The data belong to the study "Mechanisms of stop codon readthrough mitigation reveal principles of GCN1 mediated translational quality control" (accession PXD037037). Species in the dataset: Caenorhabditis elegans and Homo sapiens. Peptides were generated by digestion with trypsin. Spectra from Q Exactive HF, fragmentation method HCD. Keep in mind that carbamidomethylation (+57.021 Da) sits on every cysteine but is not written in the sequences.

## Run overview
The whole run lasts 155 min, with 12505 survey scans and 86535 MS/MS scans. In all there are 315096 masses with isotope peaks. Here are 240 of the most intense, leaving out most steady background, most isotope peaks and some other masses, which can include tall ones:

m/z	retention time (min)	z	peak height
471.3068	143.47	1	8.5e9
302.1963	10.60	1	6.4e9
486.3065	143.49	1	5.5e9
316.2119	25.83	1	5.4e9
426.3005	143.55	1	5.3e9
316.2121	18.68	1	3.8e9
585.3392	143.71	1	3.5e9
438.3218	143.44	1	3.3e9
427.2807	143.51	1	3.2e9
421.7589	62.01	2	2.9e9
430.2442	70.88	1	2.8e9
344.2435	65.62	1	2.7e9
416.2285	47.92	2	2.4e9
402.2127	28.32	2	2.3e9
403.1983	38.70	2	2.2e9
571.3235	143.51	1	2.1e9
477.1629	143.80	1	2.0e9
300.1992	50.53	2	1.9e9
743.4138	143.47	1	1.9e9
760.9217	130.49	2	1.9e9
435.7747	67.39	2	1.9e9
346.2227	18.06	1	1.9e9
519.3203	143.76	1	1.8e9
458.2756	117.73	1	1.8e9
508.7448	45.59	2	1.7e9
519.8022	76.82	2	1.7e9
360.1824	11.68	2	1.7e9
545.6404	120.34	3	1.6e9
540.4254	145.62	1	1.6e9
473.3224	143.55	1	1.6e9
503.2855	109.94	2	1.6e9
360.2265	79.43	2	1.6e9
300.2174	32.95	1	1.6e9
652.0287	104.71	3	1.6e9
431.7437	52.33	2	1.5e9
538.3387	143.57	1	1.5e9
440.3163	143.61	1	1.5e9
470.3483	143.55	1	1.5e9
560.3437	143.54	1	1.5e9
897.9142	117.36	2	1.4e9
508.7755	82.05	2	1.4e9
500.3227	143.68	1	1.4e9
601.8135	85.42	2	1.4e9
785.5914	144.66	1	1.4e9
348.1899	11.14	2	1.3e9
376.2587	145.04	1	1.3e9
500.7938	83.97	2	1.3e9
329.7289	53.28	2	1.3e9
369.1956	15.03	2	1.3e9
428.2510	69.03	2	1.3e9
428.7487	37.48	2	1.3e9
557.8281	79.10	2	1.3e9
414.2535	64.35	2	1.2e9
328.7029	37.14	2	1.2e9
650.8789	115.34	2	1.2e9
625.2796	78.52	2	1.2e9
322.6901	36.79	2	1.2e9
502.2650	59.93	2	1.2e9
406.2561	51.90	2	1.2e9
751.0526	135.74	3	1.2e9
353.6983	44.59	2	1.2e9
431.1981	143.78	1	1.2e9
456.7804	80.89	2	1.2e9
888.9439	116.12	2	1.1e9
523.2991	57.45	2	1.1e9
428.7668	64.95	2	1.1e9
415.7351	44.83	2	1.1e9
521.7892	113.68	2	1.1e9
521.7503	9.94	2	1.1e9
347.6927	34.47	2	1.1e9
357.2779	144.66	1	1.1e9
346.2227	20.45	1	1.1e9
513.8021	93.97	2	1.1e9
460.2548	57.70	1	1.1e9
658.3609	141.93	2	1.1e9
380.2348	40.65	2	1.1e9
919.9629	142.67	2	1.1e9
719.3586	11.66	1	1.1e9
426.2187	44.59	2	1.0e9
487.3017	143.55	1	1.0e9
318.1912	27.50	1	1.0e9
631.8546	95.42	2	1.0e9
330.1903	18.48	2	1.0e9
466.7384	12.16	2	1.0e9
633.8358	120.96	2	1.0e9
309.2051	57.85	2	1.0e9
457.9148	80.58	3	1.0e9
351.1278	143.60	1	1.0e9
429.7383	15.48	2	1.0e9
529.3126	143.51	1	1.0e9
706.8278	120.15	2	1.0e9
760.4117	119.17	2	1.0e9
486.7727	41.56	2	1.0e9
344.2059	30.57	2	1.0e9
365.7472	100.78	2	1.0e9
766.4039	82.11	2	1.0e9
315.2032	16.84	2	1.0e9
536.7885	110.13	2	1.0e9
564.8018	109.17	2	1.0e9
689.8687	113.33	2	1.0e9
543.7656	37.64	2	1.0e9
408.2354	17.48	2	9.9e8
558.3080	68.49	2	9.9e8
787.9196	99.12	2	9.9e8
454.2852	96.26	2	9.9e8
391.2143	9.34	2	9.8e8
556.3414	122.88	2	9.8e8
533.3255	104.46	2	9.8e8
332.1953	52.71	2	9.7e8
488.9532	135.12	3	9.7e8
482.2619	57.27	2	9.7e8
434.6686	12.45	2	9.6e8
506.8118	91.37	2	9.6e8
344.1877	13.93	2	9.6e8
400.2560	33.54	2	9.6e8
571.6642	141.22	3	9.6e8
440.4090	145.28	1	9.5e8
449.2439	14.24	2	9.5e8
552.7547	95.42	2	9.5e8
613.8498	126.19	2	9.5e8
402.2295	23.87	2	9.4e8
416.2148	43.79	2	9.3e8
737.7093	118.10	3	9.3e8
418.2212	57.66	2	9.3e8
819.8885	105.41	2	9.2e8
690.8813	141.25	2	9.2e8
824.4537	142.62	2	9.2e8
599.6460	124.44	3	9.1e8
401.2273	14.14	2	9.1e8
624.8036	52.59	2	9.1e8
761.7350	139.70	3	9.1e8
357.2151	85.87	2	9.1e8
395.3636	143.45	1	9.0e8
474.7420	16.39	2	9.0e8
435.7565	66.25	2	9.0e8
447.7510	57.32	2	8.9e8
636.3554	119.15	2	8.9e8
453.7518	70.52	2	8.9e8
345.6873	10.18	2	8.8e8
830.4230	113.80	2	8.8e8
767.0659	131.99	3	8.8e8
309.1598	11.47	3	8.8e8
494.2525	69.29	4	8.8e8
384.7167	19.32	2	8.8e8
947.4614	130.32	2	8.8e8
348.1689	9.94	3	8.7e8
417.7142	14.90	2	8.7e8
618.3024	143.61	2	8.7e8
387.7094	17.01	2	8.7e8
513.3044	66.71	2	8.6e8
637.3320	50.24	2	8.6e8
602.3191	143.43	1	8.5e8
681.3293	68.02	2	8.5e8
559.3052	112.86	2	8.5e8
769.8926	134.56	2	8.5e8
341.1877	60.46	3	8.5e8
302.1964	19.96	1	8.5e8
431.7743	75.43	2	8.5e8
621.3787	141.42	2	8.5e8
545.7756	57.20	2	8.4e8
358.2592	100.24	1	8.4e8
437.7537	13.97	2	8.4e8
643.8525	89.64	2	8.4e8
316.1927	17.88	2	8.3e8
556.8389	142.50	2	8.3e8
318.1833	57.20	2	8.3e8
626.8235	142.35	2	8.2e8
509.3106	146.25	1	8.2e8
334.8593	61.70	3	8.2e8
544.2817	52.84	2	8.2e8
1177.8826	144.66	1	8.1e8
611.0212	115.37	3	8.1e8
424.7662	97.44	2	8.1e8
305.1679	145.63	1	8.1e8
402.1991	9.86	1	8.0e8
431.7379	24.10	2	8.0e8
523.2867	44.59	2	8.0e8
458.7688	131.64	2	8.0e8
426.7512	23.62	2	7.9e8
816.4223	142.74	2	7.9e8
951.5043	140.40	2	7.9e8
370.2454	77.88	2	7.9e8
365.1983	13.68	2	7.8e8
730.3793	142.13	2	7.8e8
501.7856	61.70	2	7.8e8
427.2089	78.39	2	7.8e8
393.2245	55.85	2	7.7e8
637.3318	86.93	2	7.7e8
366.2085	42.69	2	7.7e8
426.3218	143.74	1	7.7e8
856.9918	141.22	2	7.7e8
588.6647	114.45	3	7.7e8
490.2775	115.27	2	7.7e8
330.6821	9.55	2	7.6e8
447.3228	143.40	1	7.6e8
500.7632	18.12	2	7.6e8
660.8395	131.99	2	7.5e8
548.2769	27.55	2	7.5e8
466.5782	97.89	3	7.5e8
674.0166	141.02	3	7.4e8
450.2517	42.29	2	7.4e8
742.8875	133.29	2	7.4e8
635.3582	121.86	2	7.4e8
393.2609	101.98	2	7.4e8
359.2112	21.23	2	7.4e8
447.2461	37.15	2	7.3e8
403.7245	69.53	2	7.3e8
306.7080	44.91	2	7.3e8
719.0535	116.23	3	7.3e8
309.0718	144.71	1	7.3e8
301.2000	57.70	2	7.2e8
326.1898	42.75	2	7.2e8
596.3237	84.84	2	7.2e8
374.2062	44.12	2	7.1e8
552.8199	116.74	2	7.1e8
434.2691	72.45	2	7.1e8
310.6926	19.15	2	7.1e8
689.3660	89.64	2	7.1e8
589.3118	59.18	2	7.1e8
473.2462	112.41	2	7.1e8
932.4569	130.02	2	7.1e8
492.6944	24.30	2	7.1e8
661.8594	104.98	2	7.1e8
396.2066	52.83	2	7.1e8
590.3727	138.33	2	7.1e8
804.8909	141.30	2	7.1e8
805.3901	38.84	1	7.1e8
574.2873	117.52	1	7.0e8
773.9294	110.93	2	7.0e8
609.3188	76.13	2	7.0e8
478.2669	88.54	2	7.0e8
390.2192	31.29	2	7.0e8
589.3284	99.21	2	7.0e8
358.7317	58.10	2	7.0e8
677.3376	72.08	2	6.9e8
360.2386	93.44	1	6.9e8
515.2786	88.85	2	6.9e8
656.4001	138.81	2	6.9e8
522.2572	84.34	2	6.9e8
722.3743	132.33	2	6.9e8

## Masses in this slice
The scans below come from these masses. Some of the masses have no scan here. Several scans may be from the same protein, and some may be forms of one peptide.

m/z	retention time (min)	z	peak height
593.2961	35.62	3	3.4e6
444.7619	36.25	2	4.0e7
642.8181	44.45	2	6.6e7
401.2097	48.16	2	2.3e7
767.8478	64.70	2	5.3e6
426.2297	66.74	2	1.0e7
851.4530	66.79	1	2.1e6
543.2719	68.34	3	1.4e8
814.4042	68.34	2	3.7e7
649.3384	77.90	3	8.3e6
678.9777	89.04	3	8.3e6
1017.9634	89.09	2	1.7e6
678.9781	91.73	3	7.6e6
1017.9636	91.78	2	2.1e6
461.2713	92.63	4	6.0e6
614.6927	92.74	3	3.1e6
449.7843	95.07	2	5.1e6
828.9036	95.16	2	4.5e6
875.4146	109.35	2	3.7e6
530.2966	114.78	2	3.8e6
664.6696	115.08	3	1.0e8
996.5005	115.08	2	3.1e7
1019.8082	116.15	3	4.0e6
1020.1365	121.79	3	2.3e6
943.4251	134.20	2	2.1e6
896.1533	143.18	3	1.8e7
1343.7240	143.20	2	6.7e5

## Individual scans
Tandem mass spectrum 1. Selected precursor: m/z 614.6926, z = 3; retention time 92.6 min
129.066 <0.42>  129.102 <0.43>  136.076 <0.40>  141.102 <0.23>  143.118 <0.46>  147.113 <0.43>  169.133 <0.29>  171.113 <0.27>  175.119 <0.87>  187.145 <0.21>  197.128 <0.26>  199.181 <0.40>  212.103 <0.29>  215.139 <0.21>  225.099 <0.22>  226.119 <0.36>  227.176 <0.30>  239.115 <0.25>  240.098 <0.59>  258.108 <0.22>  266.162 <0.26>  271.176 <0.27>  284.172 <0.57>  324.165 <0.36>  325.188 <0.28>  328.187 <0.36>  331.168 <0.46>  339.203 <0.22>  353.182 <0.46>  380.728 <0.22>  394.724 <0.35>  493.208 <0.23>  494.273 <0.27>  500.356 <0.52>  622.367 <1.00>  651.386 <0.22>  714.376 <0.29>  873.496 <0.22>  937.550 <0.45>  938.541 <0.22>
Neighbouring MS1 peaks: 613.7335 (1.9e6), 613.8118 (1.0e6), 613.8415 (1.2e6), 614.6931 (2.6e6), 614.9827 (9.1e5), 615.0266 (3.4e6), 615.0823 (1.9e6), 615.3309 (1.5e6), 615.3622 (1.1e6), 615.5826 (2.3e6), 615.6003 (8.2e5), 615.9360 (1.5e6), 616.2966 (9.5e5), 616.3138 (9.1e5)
Explained peaks: 129.102 y1-H2O | 147.113 y1 | 239.115 b2-H2O | 240.098 b2-NH3 | 266.162 y2-H2O | 284.172 y2 | 324.165 internal VSH | 339.203 internal IPQ | 353.182 b3-NH3 | 394.724 b7-H2O²⁺ | 622.367 y5 | 651.386 b6-H2O | 937.550 y8
Proposed peptide: QQLIVSHVTTIPQIHK
Confidence in the match: strong, 90%

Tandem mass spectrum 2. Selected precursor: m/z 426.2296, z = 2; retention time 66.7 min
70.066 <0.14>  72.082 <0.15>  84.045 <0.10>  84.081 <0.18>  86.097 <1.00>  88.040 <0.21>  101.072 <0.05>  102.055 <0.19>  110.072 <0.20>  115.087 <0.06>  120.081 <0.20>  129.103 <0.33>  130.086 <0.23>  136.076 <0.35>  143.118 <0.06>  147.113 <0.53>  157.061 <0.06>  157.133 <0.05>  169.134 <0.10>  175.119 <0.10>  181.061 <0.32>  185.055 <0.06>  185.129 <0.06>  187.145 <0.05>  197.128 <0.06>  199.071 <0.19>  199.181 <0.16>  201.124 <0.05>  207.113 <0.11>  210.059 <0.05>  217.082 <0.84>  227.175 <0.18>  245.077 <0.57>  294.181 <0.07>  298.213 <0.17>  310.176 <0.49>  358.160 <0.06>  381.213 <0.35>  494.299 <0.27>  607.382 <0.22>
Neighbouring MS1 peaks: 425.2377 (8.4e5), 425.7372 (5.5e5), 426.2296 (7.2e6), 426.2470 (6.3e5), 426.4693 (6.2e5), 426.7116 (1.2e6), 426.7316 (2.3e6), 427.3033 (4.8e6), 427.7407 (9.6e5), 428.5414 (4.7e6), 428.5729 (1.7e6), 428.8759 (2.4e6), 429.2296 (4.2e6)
Explained peaks: 84.045 imm. E-H2O | 84.081 imm. K-NH3 | 86.097 imm. L/I | 88.040 a1 | 102.055 imm. E | 129.103 y1-H2O | 130.086 y1-NH3 | 136.076 imm. Y | 147.113 y1 | 157.133 internal LA-CO | 185.129 internal LA | 199.181 internal LL-CO | 217.082 a2 | 227.175 internal LL | 245.077 b2 | 298.213 internal LLA | 310.176 y2 | 358.160 b3 | 381.213 y3 | 494.299 y4 | 607.382 y5
Proposed peptide: DELLAYK
Confidence in the match: strong, 85%
Other candidates: anything else, very weak, 15%

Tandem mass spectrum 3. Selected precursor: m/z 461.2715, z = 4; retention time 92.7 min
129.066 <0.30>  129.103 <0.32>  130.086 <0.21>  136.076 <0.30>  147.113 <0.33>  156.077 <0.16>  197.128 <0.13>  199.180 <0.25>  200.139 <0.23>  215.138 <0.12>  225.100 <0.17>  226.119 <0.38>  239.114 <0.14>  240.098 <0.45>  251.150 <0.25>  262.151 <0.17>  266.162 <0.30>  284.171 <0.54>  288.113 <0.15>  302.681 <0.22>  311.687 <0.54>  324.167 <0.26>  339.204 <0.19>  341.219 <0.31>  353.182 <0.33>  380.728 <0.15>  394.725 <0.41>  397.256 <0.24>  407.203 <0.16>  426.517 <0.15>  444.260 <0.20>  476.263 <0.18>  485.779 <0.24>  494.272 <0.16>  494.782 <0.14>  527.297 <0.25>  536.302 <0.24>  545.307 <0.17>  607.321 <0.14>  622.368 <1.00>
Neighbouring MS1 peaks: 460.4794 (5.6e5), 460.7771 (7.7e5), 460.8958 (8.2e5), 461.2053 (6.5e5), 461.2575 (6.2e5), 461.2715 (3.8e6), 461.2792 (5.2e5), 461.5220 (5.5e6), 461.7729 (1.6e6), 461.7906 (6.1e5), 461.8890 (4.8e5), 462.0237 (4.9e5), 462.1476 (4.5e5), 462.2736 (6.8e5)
Same neutral mass as scan 1, in a different charge state and at about the same time. Shared peaks include that scan's y1, y2 and y5.
Explained peaks: 129.103 y1-H2O | 130.086 y1-NH3 | 147.113 y1 | 197.128 internal TI-H2O | 215.138 internal TI | 225.100 internal SH | 226.119 internal PQ | 239.114 b2-H2O | 240.098 b2-NH3 | 251.150 internal IH | 266.162 y2-H2O | 284.171 y2 | 311.687 y5²⁺ | 324.167 internal VSH | 339.204 internal IPQ | 353.182 b3-NH3 | 394.725 b7-H2O²⁺ | 397.256 y3 | 444.260 b8-H2O²⁺ | 476.263 internal PQIH | 494.782 b9-H2O²⁺ | 545.307 b10-H2O²⁺ | 622.368 y5
Proposed peptide: QQLIVSHVTTIPQIHK
Confidence in the match: strong, 90%

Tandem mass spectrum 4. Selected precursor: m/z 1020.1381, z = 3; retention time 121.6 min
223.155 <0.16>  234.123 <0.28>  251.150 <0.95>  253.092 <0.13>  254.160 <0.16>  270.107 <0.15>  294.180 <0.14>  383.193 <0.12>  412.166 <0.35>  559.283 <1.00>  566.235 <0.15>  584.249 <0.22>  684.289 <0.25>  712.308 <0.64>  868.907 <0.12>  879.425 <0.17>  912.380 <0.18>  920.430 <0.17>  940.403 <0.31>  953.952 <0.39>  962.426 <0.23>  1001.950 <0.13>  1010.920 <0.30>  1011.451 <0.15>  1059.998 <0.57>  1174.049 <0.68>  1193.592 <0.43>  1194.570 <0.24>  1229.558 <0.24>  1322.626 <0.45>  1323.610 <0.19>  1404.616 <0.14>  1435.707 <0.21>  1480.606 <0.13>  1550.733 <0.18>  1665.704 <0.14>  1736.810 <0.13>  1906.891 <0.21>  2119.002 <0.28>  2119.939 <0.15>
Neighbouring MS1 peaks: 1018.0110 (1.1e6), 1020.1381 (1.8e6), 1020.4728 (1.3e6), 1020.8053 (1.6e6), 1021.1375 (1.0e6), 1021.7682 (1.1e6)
Explained peaks: 223.155 a2 | 251.150 b2 | 270.107 internal PDG | 294.180 y2 | 383.193 y6²⁺ | 712.308 b6 | 868.907 y16²⁺ | 879.425 y7 | 940.403 b8 | 953.952 y18²⁺ | 1059.998 y20²⁺ | 1174.049 y22²⁺ | 1193.592 y11 | 1229.558 y23-H2O²⁺ | 1322.626 y12 | 1404.616 y26²⁺ | 1435.707 y13 | 1550.733 y14 | 1736.810 y16 | 1906.891 y18 | 2119.002 y20
Proposed peptide: LHCTAQ(deam)PMPDGLADDIEGGTVNARDEFK
Confidence in the match: very weak, 30%
Other candidates: anything else, moderate, 70%

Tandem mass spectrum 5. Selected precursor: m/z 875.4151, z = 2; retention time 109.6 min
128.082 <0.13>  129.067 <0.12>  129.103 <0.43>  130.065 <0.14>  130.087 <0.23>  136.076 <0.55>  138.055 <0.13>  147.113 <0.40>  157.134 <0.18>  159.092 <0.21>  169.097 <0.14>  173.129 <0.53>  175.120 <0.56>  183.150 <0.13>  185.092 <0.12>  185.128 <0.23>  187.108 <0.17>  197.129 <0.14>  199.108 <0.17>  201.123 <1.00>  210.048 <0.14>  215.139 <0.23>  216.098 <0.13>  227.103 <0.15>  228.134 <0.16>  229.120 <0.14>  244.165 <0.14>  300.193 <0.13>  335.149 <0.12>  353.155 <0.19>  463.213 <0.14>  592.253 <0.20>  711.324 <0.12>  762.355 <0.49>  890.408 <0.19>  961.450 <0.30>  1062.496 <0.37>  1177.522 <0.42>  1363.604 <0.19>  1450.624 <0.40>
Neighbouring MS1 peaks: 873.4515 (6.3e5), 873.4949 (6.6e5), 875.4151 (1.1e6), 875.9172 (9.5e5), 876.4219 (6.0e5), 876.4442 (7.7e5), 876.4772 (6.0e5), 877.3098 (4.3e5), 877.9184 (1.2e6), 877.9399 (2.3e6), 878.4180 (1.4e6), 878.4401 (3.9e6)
Explained peaks: 159.092 imm. W | 169.097 internal VS-H2O | 173.129 a2 | 175.120 y1 | 187.108 internal VS | 201.123 b2 | 300.193 b3 | 335.149 y2 | 463.213 y3 | 592.253 y4 | 762.355 y6 | 890.408 y7 | 961.450 y8 | 1062.496 y9 | 1177.522 y10 | 1363.604 y11 | 1450.624 y12
Proposed peptide: SLVSWDTAQGIEQCR
Confidence in the match: very strong, 99%

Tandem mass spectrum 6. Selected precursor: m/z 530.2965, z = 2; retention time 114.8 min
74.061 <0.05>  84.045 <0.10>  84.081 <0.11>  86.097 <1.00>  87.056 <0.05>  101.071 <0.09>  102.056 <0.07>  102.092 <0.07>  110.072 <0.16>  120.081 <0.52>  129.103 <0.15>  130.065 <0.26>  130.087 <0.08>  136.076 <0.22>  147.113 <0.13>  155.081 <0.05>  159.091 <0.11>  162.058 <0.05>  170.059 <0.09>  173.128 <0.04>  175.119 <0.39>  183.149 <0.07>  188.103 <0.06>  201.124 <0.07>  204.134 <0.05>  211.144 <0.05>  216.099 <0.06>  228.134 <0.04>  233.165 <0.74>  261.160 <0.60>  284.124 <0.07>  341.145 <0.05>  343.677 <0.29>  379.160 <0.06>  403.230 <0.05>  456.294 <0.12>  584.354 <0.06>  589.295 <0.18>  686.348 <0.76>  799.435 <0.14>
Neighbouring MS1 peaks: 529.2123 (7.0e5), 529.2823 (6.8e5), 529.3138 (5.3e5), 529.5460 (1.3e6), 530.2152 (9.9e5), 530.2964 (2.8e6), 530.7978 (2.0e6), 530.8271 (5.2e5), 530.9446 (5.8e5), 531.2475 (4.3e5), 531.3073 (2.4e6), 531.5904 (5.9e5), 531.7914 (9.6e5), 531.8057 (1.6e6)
Explained peaks: 84.045 imm. E-H2O | 86.097 imm. L/I | 102.056 imm. E | 120.081 imm. F | 155.081 internal PG | 175.119 y1 | 183.149 internal LP-CO | 211.144 internal LP | 233.165 a2 | 261.160 b2 | 284.124 internal PGE | 343.677 y6²⁺ | 403.230 y3 | 589.295 y5 | 686.348 y6 | 799.435 y7
Proposed peptide: LFLPGELDR
Confidence in the match: very strong, 99%

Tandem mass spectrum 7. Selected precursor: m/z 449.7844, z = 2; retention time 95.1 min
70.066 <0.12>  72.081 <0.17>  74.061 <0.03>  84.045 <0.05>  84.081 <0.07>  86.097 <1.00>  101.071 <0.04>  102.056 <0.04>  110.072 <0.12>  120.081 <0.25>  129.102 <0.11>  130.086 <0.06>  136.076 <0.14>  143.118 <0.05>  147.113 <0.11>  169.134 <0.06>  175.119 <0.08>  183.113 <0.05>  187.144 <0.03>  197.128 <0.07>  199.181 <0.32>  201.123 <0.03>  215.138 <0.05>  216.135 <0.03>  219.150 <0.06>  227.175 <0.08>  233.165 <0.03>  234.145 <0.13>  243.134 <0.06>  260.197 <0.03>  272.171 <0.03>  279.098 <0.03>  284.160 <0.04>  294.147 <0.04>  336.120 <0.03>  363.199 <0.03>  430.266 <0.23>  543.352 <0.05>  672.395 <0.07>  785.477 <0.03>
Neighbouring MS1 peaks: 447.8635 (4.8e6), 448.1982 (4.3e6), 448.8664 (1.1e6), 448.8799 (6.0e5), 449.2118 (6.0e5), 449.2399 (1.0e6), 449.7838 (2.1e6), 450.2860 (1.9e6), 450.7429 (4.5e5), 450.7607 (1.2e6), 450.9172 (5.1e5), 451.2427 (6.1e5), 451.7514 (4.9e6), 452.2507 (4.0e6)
Explained peaks: 70.066 imm. P | 72.081 imm. V | 84.045 imm. E-H2O | 84.081 imm. K-NH3 | 86.097 imm. L/I | 102.056 imm. E | 129.102 y1-H2O | 130.086 y1-NH3 | 147.113 y1 | 169.134 internal PV-CO | 197.128 internal PV | 199.181 a2 | 215.138 internal LE-CO | 216.135 y2-H2O | 227.175 b2 | 234.145 y2 | 243.134 internal LE | 284.160 internal PVS | 430.266 y4 | 543.352 y5 | 672.395 y6 | 785.477 y7
Proposed peptide: LLELPVSK
Confidence in the match: very strong, 99%

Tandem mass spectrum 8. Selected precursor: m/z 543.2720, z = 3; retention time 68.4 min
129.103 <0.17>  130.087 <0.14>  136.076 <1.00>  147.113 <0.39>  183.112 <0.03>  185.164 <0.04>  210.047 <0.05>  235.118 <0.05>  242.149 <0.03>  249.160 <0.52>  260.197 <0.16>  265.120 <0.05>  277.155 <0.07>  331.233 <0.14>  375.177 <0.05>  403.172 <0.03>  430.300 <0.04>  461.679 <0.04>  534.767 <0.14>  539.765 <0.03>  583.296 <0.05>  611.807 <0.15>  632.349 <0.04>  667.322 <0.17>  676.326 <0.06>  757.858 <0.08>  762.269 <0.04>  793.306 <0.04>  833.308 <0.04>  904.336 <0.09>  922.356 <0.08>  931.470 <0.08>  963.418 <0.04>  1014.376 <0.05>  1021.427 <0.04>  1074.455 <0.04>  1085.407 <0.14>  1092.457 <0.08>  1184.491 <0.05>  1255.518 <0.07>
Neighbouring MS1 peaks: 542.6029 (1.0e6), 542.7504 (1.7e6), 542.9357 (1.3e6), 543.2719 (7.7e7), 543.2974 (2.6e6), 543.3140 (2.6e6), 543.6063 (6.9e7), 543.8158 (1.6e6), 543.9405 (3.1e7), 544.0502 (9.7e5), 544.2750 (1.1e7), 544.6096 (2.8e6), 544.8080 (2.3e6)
Explained peaks: 129.103 y1-H2O | 130.087 y1-NH3 | 136.076 imm. Y | 147.113 y1 | 235.118 internal PH | 242.149 internal AAV | 249.160 a2 | 260.197 y2 | 277.155 b2 | 331.233 y3 | 430.300 y4 | 534.767 y10²⁺ | 583.296 y11²⁺ | 611.807 y12²⁺ | 667.322 y13-H2O²⁺ | 676.326 y13²⁺ | 757.858 y14²⁺ | 931.470 y9
Proposed peptide: LYEGPHDDEAAVAIK
Confidence in the match: very strong, 99%

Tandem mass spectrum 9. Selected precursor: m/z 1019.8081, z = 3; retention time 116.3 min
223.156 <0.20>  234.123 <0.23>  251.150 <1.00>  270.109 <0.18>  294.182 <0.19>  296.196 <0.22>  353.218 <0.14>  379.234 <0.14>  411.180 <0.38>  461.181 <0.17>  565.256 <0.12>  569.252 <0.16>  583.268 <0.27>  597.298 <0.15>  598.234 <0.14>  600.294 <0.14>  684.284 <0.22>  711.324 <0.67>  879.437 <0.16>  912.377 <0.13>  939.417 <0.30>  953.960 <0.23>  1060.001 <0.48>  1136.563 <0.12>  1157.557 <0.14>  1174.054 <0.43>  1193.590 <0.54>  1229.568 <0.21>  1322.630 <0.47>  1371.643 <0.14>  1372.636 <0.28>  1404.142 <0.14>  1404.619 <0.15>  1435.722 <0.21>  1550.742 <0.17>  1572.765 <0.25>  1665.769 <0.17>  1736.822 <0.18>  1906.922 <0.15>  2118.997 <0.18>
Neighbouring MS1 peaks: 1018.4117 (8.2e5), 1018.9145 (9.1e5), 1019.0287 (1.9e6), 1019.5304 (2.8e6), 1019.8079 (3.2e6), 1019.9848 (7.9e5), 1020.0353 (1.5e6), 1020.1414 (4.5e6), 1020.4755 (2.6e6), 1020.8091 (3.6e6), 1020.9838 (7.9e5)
Explained peaks: 223.156 a2 | 251.150 b2 | 270.109 internal PDG | 294.182 y2 | 411.180 b3 | 461.181 internal CTAQ | 565.256 b5-H2O | 583.268 b5 | 597.298 y11²⁺ | 711.324 b6 | 879.437 y7 | 939.417 b8 | 953.960 y18²⁺ | 1060.001 y20²⁺ | 1136.563 y10 | 1174.054 y22²⁺ | 1193.590 y11 | 1229.568 y23-NH3²⁺ | 1322.630 y12 | 1404.142 y26²⁺ | 1435.722 y13 | 1550.742 y14 | 1665.769 y15 | 1736.822 y16 | 1906.922 y18 | 2118.997 y20
Proposed peptide: LHCTAQPMPDGLADDIEGGTVNARDEFK
Confidence in the match: very strong, 99%

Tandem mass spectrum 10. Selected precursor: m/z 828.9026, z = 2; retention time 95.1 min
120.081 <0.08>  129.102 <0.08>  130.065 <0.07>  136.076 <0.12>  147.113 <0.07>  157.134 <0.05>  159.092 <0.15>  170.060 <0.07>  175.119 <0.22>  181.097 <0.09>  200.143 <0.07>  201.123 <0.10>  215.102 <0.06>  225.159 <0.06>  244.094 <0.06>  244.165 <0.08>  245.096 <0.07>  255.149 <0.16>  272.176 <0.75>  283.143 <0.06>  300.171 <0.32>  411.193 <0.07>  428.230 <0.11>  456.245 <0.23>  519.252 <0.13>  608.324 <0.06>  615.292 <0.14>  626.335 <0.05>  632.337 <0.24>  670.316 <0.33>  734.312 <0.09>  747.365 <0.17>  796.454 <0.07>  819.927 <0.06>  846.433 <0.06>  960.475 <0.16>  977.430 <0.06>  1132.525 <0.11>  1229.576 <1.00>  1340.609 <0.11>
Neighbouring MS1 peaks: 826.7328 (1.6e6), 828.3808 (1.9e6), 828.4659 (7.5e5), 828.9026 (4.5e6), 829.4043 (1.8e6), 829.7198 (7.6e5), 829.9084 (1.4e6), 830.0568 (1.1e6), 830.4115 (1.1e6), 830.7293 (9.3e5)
Explained peaks: 159.092 imm. W | 175.119 y1 | 215.102 internal VD | 244.094 internal NE | 272.176 a2 | 283.143 internal QPG | 300.171 b2 | 428.230 b3 | 519.252 y4 | 615.292 y11²⁺ | 632.337 y5 | 670.316 y12-H2O²⁺ | 747.365 y6 | 846.433 y7 | 960.475 y8 | 1132.525 y10 | 1229.576 y11 | 1340.609 y12-NH3
Proposed peptide: WIQPGDNVDITNER
Confidence in the match: very strong, 99%

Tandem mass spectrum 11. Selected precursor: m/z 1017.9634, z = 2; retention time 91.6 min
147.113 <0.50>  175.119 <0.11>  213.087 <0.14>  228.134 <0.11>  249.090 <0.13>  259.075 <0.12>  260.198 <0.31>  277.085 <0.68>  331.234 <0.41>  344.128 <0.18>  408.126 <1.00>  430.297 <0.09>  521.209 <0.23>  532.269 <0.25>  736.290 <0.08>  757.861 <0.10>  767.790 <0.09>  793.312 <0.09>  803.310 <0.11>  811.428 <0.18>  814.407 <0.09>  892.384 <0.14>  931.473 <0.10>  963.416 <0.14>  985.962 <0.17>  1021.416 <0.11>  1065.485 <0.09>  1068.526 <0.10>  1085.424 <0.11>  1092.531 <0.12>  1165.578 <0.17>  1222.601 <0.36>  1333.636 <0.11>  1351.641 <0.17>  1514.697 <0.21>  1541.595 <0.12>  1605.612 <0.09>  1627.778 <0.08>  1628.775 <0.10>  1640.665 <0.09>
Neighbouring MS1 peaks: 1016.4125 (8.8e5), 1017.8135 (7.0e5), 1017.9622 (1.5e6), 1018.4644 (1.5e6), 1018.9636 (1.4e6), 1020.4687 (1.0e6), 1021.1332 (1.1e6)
Compared with scan 8, the neutral mass is about 407.12 Da heavier. Shared peaks include scan 8's y1, y2, y3, y4, y9 and y14²⁺.
Explained peaks: 147.113 y1 | 213.087 b2-CH4SO | 249.090 a2 | 259.075 b2-H2O | 260.198 y2 | 277.085 b2 | 331.234 y3 | 344.128 b3-CH4SO | 408.126 b3 | 430.297 y4 | 521.209 b4 | 757.861 y14²⁺ | 767.790 b13²⁺ | 803.310 b14²⁺ | 814.407 y15²⁺ | 931.473 y9 | 985.962 precursor-CH4SO²⁺ | 1068.526 y10 | 1165.578 y11 | 1222.601 y12 | 1333.636 y13-H2O | 1351.641 y13 | 1514.697 y14 | 1605.612 b14 | 1627.778 y15 | 1628.775 y15+i
Proposed peptide: M(ox)EMLYEGPHDDEAAVAIK
Confidence in the match: very strong, 98%

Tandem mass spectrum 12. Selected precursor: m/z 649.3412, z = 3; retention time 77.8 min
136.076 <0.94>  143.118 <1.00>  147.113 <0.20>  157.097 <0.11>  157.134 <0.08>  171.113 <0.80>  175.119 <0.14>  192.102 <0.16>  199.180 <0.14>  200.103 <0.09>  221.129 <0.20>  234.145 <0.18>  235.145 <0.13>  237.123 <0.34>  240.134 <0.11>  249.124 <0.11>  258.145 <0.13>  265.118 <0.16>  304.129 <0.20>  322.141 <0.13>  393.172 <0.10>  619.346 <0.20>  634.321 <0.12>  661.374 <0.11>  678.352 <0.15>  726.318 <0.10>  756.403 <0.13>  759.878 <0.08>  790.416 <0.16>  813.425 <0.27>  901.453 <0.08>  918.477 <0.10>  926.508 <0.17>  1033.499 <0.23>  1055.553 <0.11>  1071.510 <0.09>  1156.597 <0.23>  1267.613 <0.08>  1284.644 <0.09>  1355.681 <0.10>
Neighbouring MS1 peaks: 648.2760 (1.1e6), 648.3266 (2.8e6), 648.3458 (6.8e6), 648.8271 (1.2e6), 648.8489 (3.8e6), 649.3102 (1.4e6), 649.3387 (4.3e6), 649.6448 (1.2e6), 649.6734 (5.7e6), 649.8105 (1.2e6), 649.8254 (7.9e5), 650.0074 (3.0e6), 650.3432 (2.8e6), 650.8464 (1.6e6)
Explained peaks: 136.076 imm. Y | 143.118 a2 | 147.113 y1 | 157.097 internal VG | 171.113 b2 | 200.103 internal AQ | 234.145 y2 | 237.123 internal TY-CO | 240.134 internal VGT-H2O | 258.145 internal VGT | 265.118 internal TY | 304.129 internal GTY-H2O | 322.141 internal GTY | 619.346 y6 | 634.321 y12-NH3²⁺ | 678.352 y13²⁺ | 756.403 y7 | 759.878 y14²⁺ | 790.416 b8 | 813.425 y8 | 926.508 y9 | 1055.553 y10 | 1156.597 y11 | 1284.644 y12 | 1355.681 y13
Proposed peptide: AVVGTYAQTELGHGTNLSK
Confidence in the match: very strong, 99%

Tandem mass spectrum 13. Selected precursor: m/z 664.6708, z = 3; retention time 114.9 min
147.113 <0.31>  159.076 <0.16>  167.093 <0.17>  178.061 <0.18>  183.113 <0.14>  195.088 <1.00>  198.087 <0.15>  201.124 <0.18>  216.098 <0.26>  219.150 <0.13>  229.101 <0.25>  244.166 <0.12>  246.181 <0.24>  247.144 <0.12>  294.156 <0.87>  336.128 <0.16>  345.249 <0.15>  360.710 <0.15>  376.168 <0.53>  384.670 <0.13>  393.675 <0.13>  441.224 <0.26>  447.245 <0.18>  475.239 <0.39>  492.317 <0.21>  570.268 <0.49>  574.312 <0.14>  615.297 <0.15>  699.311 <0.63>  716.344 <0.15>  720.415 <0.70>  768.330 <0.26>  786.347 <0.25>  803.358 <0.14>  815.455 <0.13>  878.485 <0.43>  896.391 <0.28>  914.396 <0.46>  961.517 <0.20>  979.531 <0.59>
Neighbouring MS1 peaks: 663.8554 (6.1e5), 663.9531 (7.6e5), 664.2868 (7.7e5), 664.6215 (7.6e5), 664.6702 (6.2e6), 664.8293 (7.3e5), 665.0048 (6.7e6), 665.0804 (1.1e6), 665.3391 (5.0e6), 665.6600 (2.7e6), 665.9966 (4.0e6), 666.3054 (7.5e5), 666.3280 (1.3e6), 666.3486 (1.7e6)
Explained peaks: 147.113 y1 | 159.076 internal TG | 167.093 a2 | 183.113 internal VT-H2O | 195.088 b2 | 198.087 internal SQ-H2O | 201.124 internal VT | 216.098 internal SQ | 219.150 internal VF-CO | 229.101 internal PM | 246.181 y2 | 247.144 internal VF | 294.156 b3 | 345.249 y3 | 360.710 y6²⁺ | 376.168 internal PMF | 384.670 b7-H2O²⁺ | 393.675 b7²⁺ | 441.224 b4 | 475.239 internal PMFV | 492.317 y4 | 570.268 b5 | 699.311 b6 | 720.415 y6 | 768.330 b7-H2O | 786.347 b7 | 878.485 y8 | 896.391 b8-H2O | 914.396 b8 | 961.517 y9-H2O | 979.531 y9
Proposed peptide: GHVFEESQVTGTPMFVVK
Confidence in the match: very strong, 99%

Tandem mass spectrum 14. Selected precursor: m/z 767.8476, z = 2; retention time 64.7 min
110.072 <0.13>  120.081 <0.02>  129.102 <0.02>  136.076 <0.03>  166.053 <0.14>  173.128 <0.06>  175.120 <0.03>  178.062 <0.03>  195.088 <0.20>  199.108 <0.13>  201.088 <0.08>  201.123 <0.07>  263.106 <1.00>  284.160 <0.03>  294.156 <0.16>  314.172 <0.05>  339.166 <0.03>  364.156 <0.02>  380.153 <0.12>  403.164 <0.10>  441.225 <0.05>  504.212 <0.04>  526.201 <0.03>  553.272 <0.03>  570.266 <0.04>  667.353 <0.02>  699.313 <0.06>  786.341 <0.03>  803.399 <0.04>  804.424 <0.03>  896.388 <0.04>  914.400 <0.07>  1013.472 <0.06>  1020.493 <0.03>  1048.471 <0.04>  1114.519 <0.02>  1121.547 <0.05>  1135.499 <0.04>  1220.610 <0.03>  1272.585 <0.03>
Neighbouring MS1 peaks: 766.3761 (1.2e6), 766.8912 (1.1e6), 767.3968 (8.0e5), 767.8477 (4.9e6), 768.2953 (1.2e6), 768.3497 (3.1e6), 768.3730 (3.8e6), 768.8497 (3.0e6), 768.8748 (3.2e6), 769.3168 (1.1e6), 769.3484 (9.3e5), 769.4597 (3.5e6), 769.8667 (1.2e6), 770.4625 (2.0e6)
Against scan 13, the neutral mass is about 457.31 Da lighter. Shared peaks include scan 13's b2, b3, b4, b5, b6, b7 and b8. Shifted by that mass: that scan's y6 to 263.106 (y2 here).
Explained peaks: 110.072 imm. H | 120.081 imm. F | 166.053 y1 | 173.128 internal VT-CO | 195.088 b2 | 199.108 y2-CH4SO | 201.123 internal VT | 263.106 y2 | 294.156 b3 | 364.156 y3 | 403.164 y4-H2O | 441.225 b4 | 504.212 y5-H2O | 570.266 b5 | 699.313 b6 | 786.341 b7 | 896.388 b8-H2O | 914.400 b8 | 1013.472 b9 | 1114.519 b10 | 1272.585 b12
Proposed peptide: GHVFEESQVTGTPM(ox)
Confidence in the match: very strong, 99%

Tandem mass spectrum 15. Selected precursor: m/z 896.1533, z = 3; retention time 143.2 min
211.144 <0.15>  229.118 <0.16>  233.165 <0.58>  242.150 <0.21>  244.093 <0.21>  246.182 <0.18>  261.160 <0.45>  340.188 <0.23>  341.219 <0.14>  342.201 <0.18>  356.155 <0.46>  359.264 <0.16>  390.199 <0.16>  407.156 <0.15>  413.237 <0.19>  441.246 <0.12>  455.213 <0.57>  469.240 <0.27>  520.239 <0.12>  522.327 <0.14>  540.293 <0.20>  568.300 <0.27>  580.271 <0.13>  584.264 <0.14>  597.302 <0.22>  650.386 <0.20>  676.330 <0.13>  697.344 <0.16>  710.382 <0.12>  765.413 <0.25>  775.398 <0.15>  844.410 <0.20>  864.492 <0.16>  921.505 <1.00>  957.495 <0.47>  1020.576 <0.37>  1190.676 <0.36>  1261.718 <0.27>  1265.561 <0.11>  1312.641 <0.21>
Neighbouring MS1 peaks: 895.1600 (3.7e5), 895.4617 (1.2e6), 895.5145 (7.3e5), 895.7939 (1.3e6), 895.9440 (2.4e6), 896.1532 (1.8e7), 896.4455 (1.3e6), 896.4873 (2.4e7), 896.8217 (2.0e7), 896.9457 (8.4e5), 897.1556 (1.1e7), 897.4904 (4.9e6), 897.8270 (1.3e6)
Explained peaks: 211.144 internal PI | 229.118 internal DI | 233.165 a2 | 242.150 internal IAG | 244.093 internal DQ | 246.182 y2 | 261.160 b2 | 340.188 internal IEP | 341.219 internal AGLV | 356.155 internal PSGN | 359.264 y3 | 390.199 b3 | 407.156 internal DQY | 455.213 internal PIED | 469.240 b4-H2O | 520.239 internal DQYL | 522.327 y4 | 568.300 internal PIEDI | 650.386 y5 | 765.413 y6 | 844.410 b7 | 864.492 y7 | 921.505 y8 | 957.495 b8 | 1020.576 y9 | 1190.676 y11 | 1261.718 y12 | 1312.641 b12
Proposed peptide: FIEPIEDIPSGNIAGLVGVDQYLVK
Confidence in the match: very strong, 99%

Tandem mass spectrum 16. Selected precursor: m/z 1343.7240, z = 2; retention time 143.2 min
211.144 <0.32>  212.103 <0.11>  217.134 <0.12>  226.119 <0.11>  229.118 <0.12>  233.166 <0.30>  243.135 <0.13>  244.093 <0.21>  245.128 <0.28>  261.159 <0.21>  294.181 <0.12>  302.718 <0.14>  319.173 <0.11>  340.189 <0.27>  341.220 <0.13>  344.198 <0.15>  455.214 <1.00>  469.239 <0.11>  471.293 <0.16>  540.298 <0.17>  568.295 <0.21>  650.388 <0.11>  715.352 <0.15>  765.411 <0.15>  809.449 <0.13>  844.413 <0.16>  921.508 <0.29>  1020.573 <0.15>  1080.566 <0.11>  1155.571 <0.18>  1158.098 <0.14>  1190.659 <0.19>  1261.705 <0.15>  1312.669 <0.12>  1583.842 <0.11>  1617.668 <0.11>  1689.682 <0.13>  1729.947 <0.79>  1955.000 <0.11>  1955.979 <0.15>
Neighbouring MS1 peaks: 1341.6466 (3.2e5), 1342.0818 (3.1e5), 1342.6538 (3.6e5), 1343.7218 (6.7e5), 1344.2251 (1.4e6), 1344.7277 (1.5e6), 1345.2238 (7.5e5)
The same neutral mass as scan 15, at another charge and at about the same time. Recurring here: scan 15's b2, b7, y5, y6, y8, y9, y11 and y12.
Explained peaks: 233.166 a2 | 261.159 b2 | 340.189 internal IEP | 341.220 internal AGLV | 455.214 internal PIED | 469.239 b4-H2O | 568.295 internal PIEDI | 650.388 y5 | 765.411 y6 | 844.413 b7 | 921.508 y8 | 1020.573 y9 | 1190.659 y11 | 1261.705 y12 | 1729.947 y17
Proposed peptide: FIEPIEDIPSGNIAGLVGVDQYLVK
Confidence in the match: strong, 90%

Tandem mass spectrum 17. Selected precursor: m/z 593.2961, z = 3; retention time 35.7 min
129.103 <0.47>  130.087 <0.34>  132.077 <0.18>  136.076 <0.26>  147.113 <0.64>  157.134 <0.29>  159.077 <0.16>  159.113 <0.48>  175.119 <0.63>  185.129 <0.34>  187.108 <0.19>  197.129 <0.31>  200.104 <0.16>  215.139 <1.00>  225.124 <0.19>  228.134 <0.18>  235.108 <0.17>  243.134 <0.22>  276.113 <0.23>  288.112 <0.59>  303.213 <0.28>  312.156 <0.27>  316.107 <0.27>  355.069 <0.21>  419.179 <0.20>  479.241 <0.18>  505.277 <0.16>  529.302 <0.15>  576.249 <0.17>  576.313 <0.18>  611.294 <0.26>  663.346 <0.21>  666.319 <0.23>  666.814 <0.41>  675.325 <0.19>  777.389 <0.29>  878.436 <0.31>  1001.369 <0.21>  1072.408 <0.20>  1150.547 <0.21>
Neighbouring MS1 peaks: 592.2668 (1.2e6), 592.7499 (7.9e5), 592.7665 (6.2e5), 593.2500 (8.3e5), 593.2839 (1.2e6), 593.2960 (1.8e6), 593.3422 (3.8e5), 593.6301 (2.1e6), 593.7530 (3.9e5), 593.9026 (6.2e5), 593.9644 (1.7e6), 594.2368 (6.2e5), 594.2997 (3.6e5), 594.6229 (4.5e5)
Explained peaks: no assignments
Proposed peptide: not identified

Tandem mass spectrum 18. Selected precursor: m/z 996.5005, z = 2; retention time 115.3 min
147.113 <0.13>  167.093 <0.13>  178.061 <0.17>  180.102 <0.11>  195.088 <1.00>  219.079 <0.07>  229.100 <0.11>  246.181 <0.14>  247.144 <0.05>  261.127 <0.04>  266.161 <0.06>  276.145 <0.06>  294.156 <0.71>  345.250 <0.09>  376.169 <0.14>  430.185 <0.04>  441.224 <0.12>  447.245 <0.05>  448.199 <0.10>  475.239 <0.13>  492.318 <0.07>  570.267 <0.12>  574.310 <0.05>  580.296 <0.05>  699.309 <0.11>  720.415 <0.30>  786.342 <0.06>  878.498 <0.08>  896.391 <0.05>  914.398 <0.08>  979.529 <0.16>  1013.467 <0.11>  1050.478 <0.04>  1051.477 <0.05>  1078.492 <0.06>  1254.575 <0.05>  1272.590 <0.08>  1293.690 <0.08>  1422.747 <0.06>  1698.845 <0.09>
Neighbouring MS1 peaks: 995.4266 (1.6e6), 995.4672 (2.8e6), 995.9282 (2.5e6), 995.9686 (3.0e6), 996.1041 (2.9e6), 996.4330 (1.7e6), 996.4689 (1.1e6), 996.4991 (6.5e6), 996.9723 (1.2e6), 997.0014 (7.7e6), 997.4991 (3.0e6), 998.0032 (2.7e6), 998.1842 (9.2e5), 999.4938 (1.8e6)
The same neutral mass as scan 13, at another charge and at about the same time. Recurring here: that scan's b7, b8, y1, y2, y3, y4, y6 and y9.
Explained peaks: 147.113 y1 | 167.093 a2 | 195.088 b2 | 229.100 internal PM | 246.181 y2 | 247.144 internal VF | 266.161 a3 | 276.145 b3-H2O | 294.156 b3 | 345.250 y3 | 376.169 internal PMF | 441.224 b4 | 475.239 internal PMFV | 492.318 y4 | 570.267 b5 | 574.310 internal PMFVV | 699.309 b6 | 720.415 y6 | 786.342 b7 | 896.391 b8-H2O | 914.398 b8 | 979.529 y9 | 1013.467 b9 | 1254.575 b12-H2O | 1272.590 b12 | 1293.690 y12 | 1698.845 y15
Proposed peptide: GHVFEESQVTGTPMFVVK
Confidence in the match: very strong, 99%

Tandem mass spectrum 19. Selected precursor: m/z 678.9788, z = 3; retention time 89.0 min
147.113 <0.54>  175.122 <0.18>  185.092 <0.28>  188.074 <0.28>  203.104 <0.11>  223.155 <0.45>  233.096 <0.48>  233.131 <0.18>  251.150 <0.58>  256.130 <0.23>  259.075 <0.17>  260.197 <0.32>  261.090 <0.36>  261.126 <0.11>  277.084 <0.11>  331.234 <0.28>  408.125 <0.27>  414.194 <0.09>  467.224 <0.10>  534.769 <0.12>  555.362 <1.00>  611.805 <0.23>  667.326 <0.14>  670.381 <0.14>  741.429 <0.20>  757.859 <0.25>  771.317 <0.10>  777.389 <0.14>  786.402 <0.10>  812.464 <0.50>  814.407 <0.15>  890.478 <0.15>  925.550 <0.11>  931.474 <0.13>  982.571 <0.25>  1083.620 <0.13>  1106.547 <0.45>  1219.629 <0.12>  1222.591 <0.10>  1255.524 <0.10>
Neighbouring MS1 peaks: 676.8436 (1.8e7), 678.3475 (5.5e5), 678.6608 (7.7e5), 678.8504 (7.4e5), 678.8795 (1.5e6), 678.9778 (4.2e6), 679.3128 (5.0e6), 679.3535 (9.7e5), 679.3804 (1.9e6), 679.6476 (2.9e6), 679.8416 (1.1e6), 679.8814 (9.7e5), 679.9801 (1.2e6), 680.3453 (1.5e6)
The same neutral mass as scan 11, at another charge, but 3 min earlier. A modification may sit on another residue here, which would move the fragments between the two sites. Recurring here: scan 11's b3, y1, y2, y3, y9, y14²⁺ and y15²⁺.
Explained peaks: 147.113 y1 | 233.096 a2 | 260.197 y2 | 261.090 b2 | 331.234 y3 | 408.125 b3 | 534.769 y10²⁺ | 611.805 y12²⁺ | 667.326 y13-H2O²⁺ | 757.859 y14²⁺ | 814.407 y15²⁺ | 931.474 y9
Proposed peptide: MEM(ox)LYEGPHDDEAAVAIK
Confidence in the match: strong, 85%
Other candidates: M(ox)EMLYEGPHDDEAAVAIK, very weak, 10%

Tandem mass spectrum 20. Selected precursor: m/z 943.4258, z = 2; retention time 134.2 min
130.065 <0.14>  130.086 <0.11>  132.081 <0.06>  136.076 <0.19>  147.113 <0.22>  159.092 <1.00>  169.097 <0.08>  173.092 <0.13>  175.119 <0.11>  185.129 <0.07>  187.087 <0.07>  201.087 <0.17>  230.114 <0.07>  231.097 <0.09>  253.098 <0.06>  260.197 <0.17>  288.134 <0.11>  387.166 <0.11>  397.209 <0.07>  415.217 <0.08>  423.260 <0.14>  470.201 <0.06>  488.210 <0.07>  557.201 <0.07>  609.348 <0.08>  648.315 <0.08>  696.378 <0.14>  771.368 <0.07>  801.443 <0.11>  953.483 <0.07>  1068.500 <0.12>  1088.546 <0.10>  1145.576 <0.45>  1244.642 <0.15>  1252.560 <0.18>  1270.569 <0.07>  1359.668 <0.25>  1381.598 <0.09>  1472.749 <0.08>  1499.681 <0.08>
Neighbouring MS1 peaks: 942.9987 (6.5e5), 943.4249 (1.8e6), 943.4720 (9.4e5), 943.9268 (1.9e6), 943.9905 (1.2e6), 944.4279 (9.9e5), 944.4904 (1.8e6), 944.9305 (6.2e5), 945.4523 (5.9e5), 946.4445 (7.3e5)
Explained peaks: no assignments
Proposed peptide: no confident match

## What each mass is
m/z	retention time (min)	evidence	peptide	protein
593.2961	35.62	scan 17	unassigned	-
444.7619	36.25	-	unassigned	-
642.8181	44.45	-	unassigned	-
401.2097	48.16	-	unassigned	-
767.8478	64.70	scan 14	GHVFEESQVTGTPM(ox)	eef-2
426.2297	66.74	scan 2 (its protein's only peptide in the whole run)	DELLAYK	rnp-7 (rests on one peptide)
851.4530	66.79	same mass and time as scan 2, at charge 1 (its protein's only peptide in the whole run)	DELLAYK	rnp-7 (rests on one peptide)
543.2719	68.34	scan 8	LYEGPHDDEAAVAIK	eef-2
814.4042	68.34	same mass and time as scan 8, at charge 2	LYEGPHDDEAAVAIK	eef-2
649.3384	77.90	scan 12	AVVGTYAQTELGHGTNLSK	acox-1.6
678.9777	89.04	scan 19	MEM(ox)LYEGPHDDEAAVAIK (site uncertain)	eef-2
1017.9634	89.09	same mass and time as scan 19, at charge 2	MEM(ox)LYEGPHDDEAAVAIK (site uncertain)	eef-2
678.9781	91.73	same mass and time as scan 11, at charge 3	M(ox)EMLYEGPHDDEAAVAIK	eef-2
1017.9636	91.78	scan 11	M(ox)EMLYEGPHDDEAAVAIK	eef-2
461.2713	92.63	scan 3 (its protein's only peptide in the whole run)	QQLIVSHVTTIPQIHK	lmtr-3 (rests on one peptide)
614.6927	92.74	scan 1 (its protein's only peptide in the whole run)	QQLIVSHVTTIPQIHK	lmtr-3 (rests on one peptide)
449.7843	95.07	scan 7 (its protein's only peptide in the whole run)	LLELPVSK	cft-1 (rests on one peptide)
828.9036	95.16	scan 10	WIQPGDNVDITNER	acox-1.6
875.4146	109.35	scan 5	SLVSWDTAQGIEQCR	acox-1.6
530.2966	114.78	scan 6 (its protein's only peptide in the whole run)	LFLPGELDR	rskn-2 (rests on one peptide)
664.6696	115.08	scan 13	GHVFEESQVTGTPMFVVK	eef-2
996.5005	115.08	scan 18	GHVFEESQVTGTPMFVVK	eef-2
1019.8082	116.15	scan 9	LHCTAQPMPDGLADDIEGGTVNARDEFK	eef-2
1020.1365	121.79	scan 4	LHCTAQ(deam)PMPDGLADDIEGGTVNARDEFK (only a guess)	eef-2, if the peptide is right
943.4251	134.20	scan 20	unassigned	-
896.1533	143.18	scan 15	FIEPIEDIPSGNIAGLVGVDQYLVK	eef-2
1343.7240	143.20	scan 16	FIEPIEDIPSGNIAGLVGVDQYLVK	eef-2

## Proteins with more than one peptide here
- Scans 5, 10 and 12: 3 peptides of Acyl-coenzyme A oxidase (acox-1.6, Q93839). These scans cover residues 4-17, 141-159 and 389-403 of its 667 residues.
- Scans 8, 9, 11, 13, 14, 15, 16, 18 and 19: 6 peptides of Elongation factor 2 (eef-2, P29691). These scans cover residues 363-380, 451-475, 596-623 and 762-779 of its 852 residues. Scan 4 may belong here too.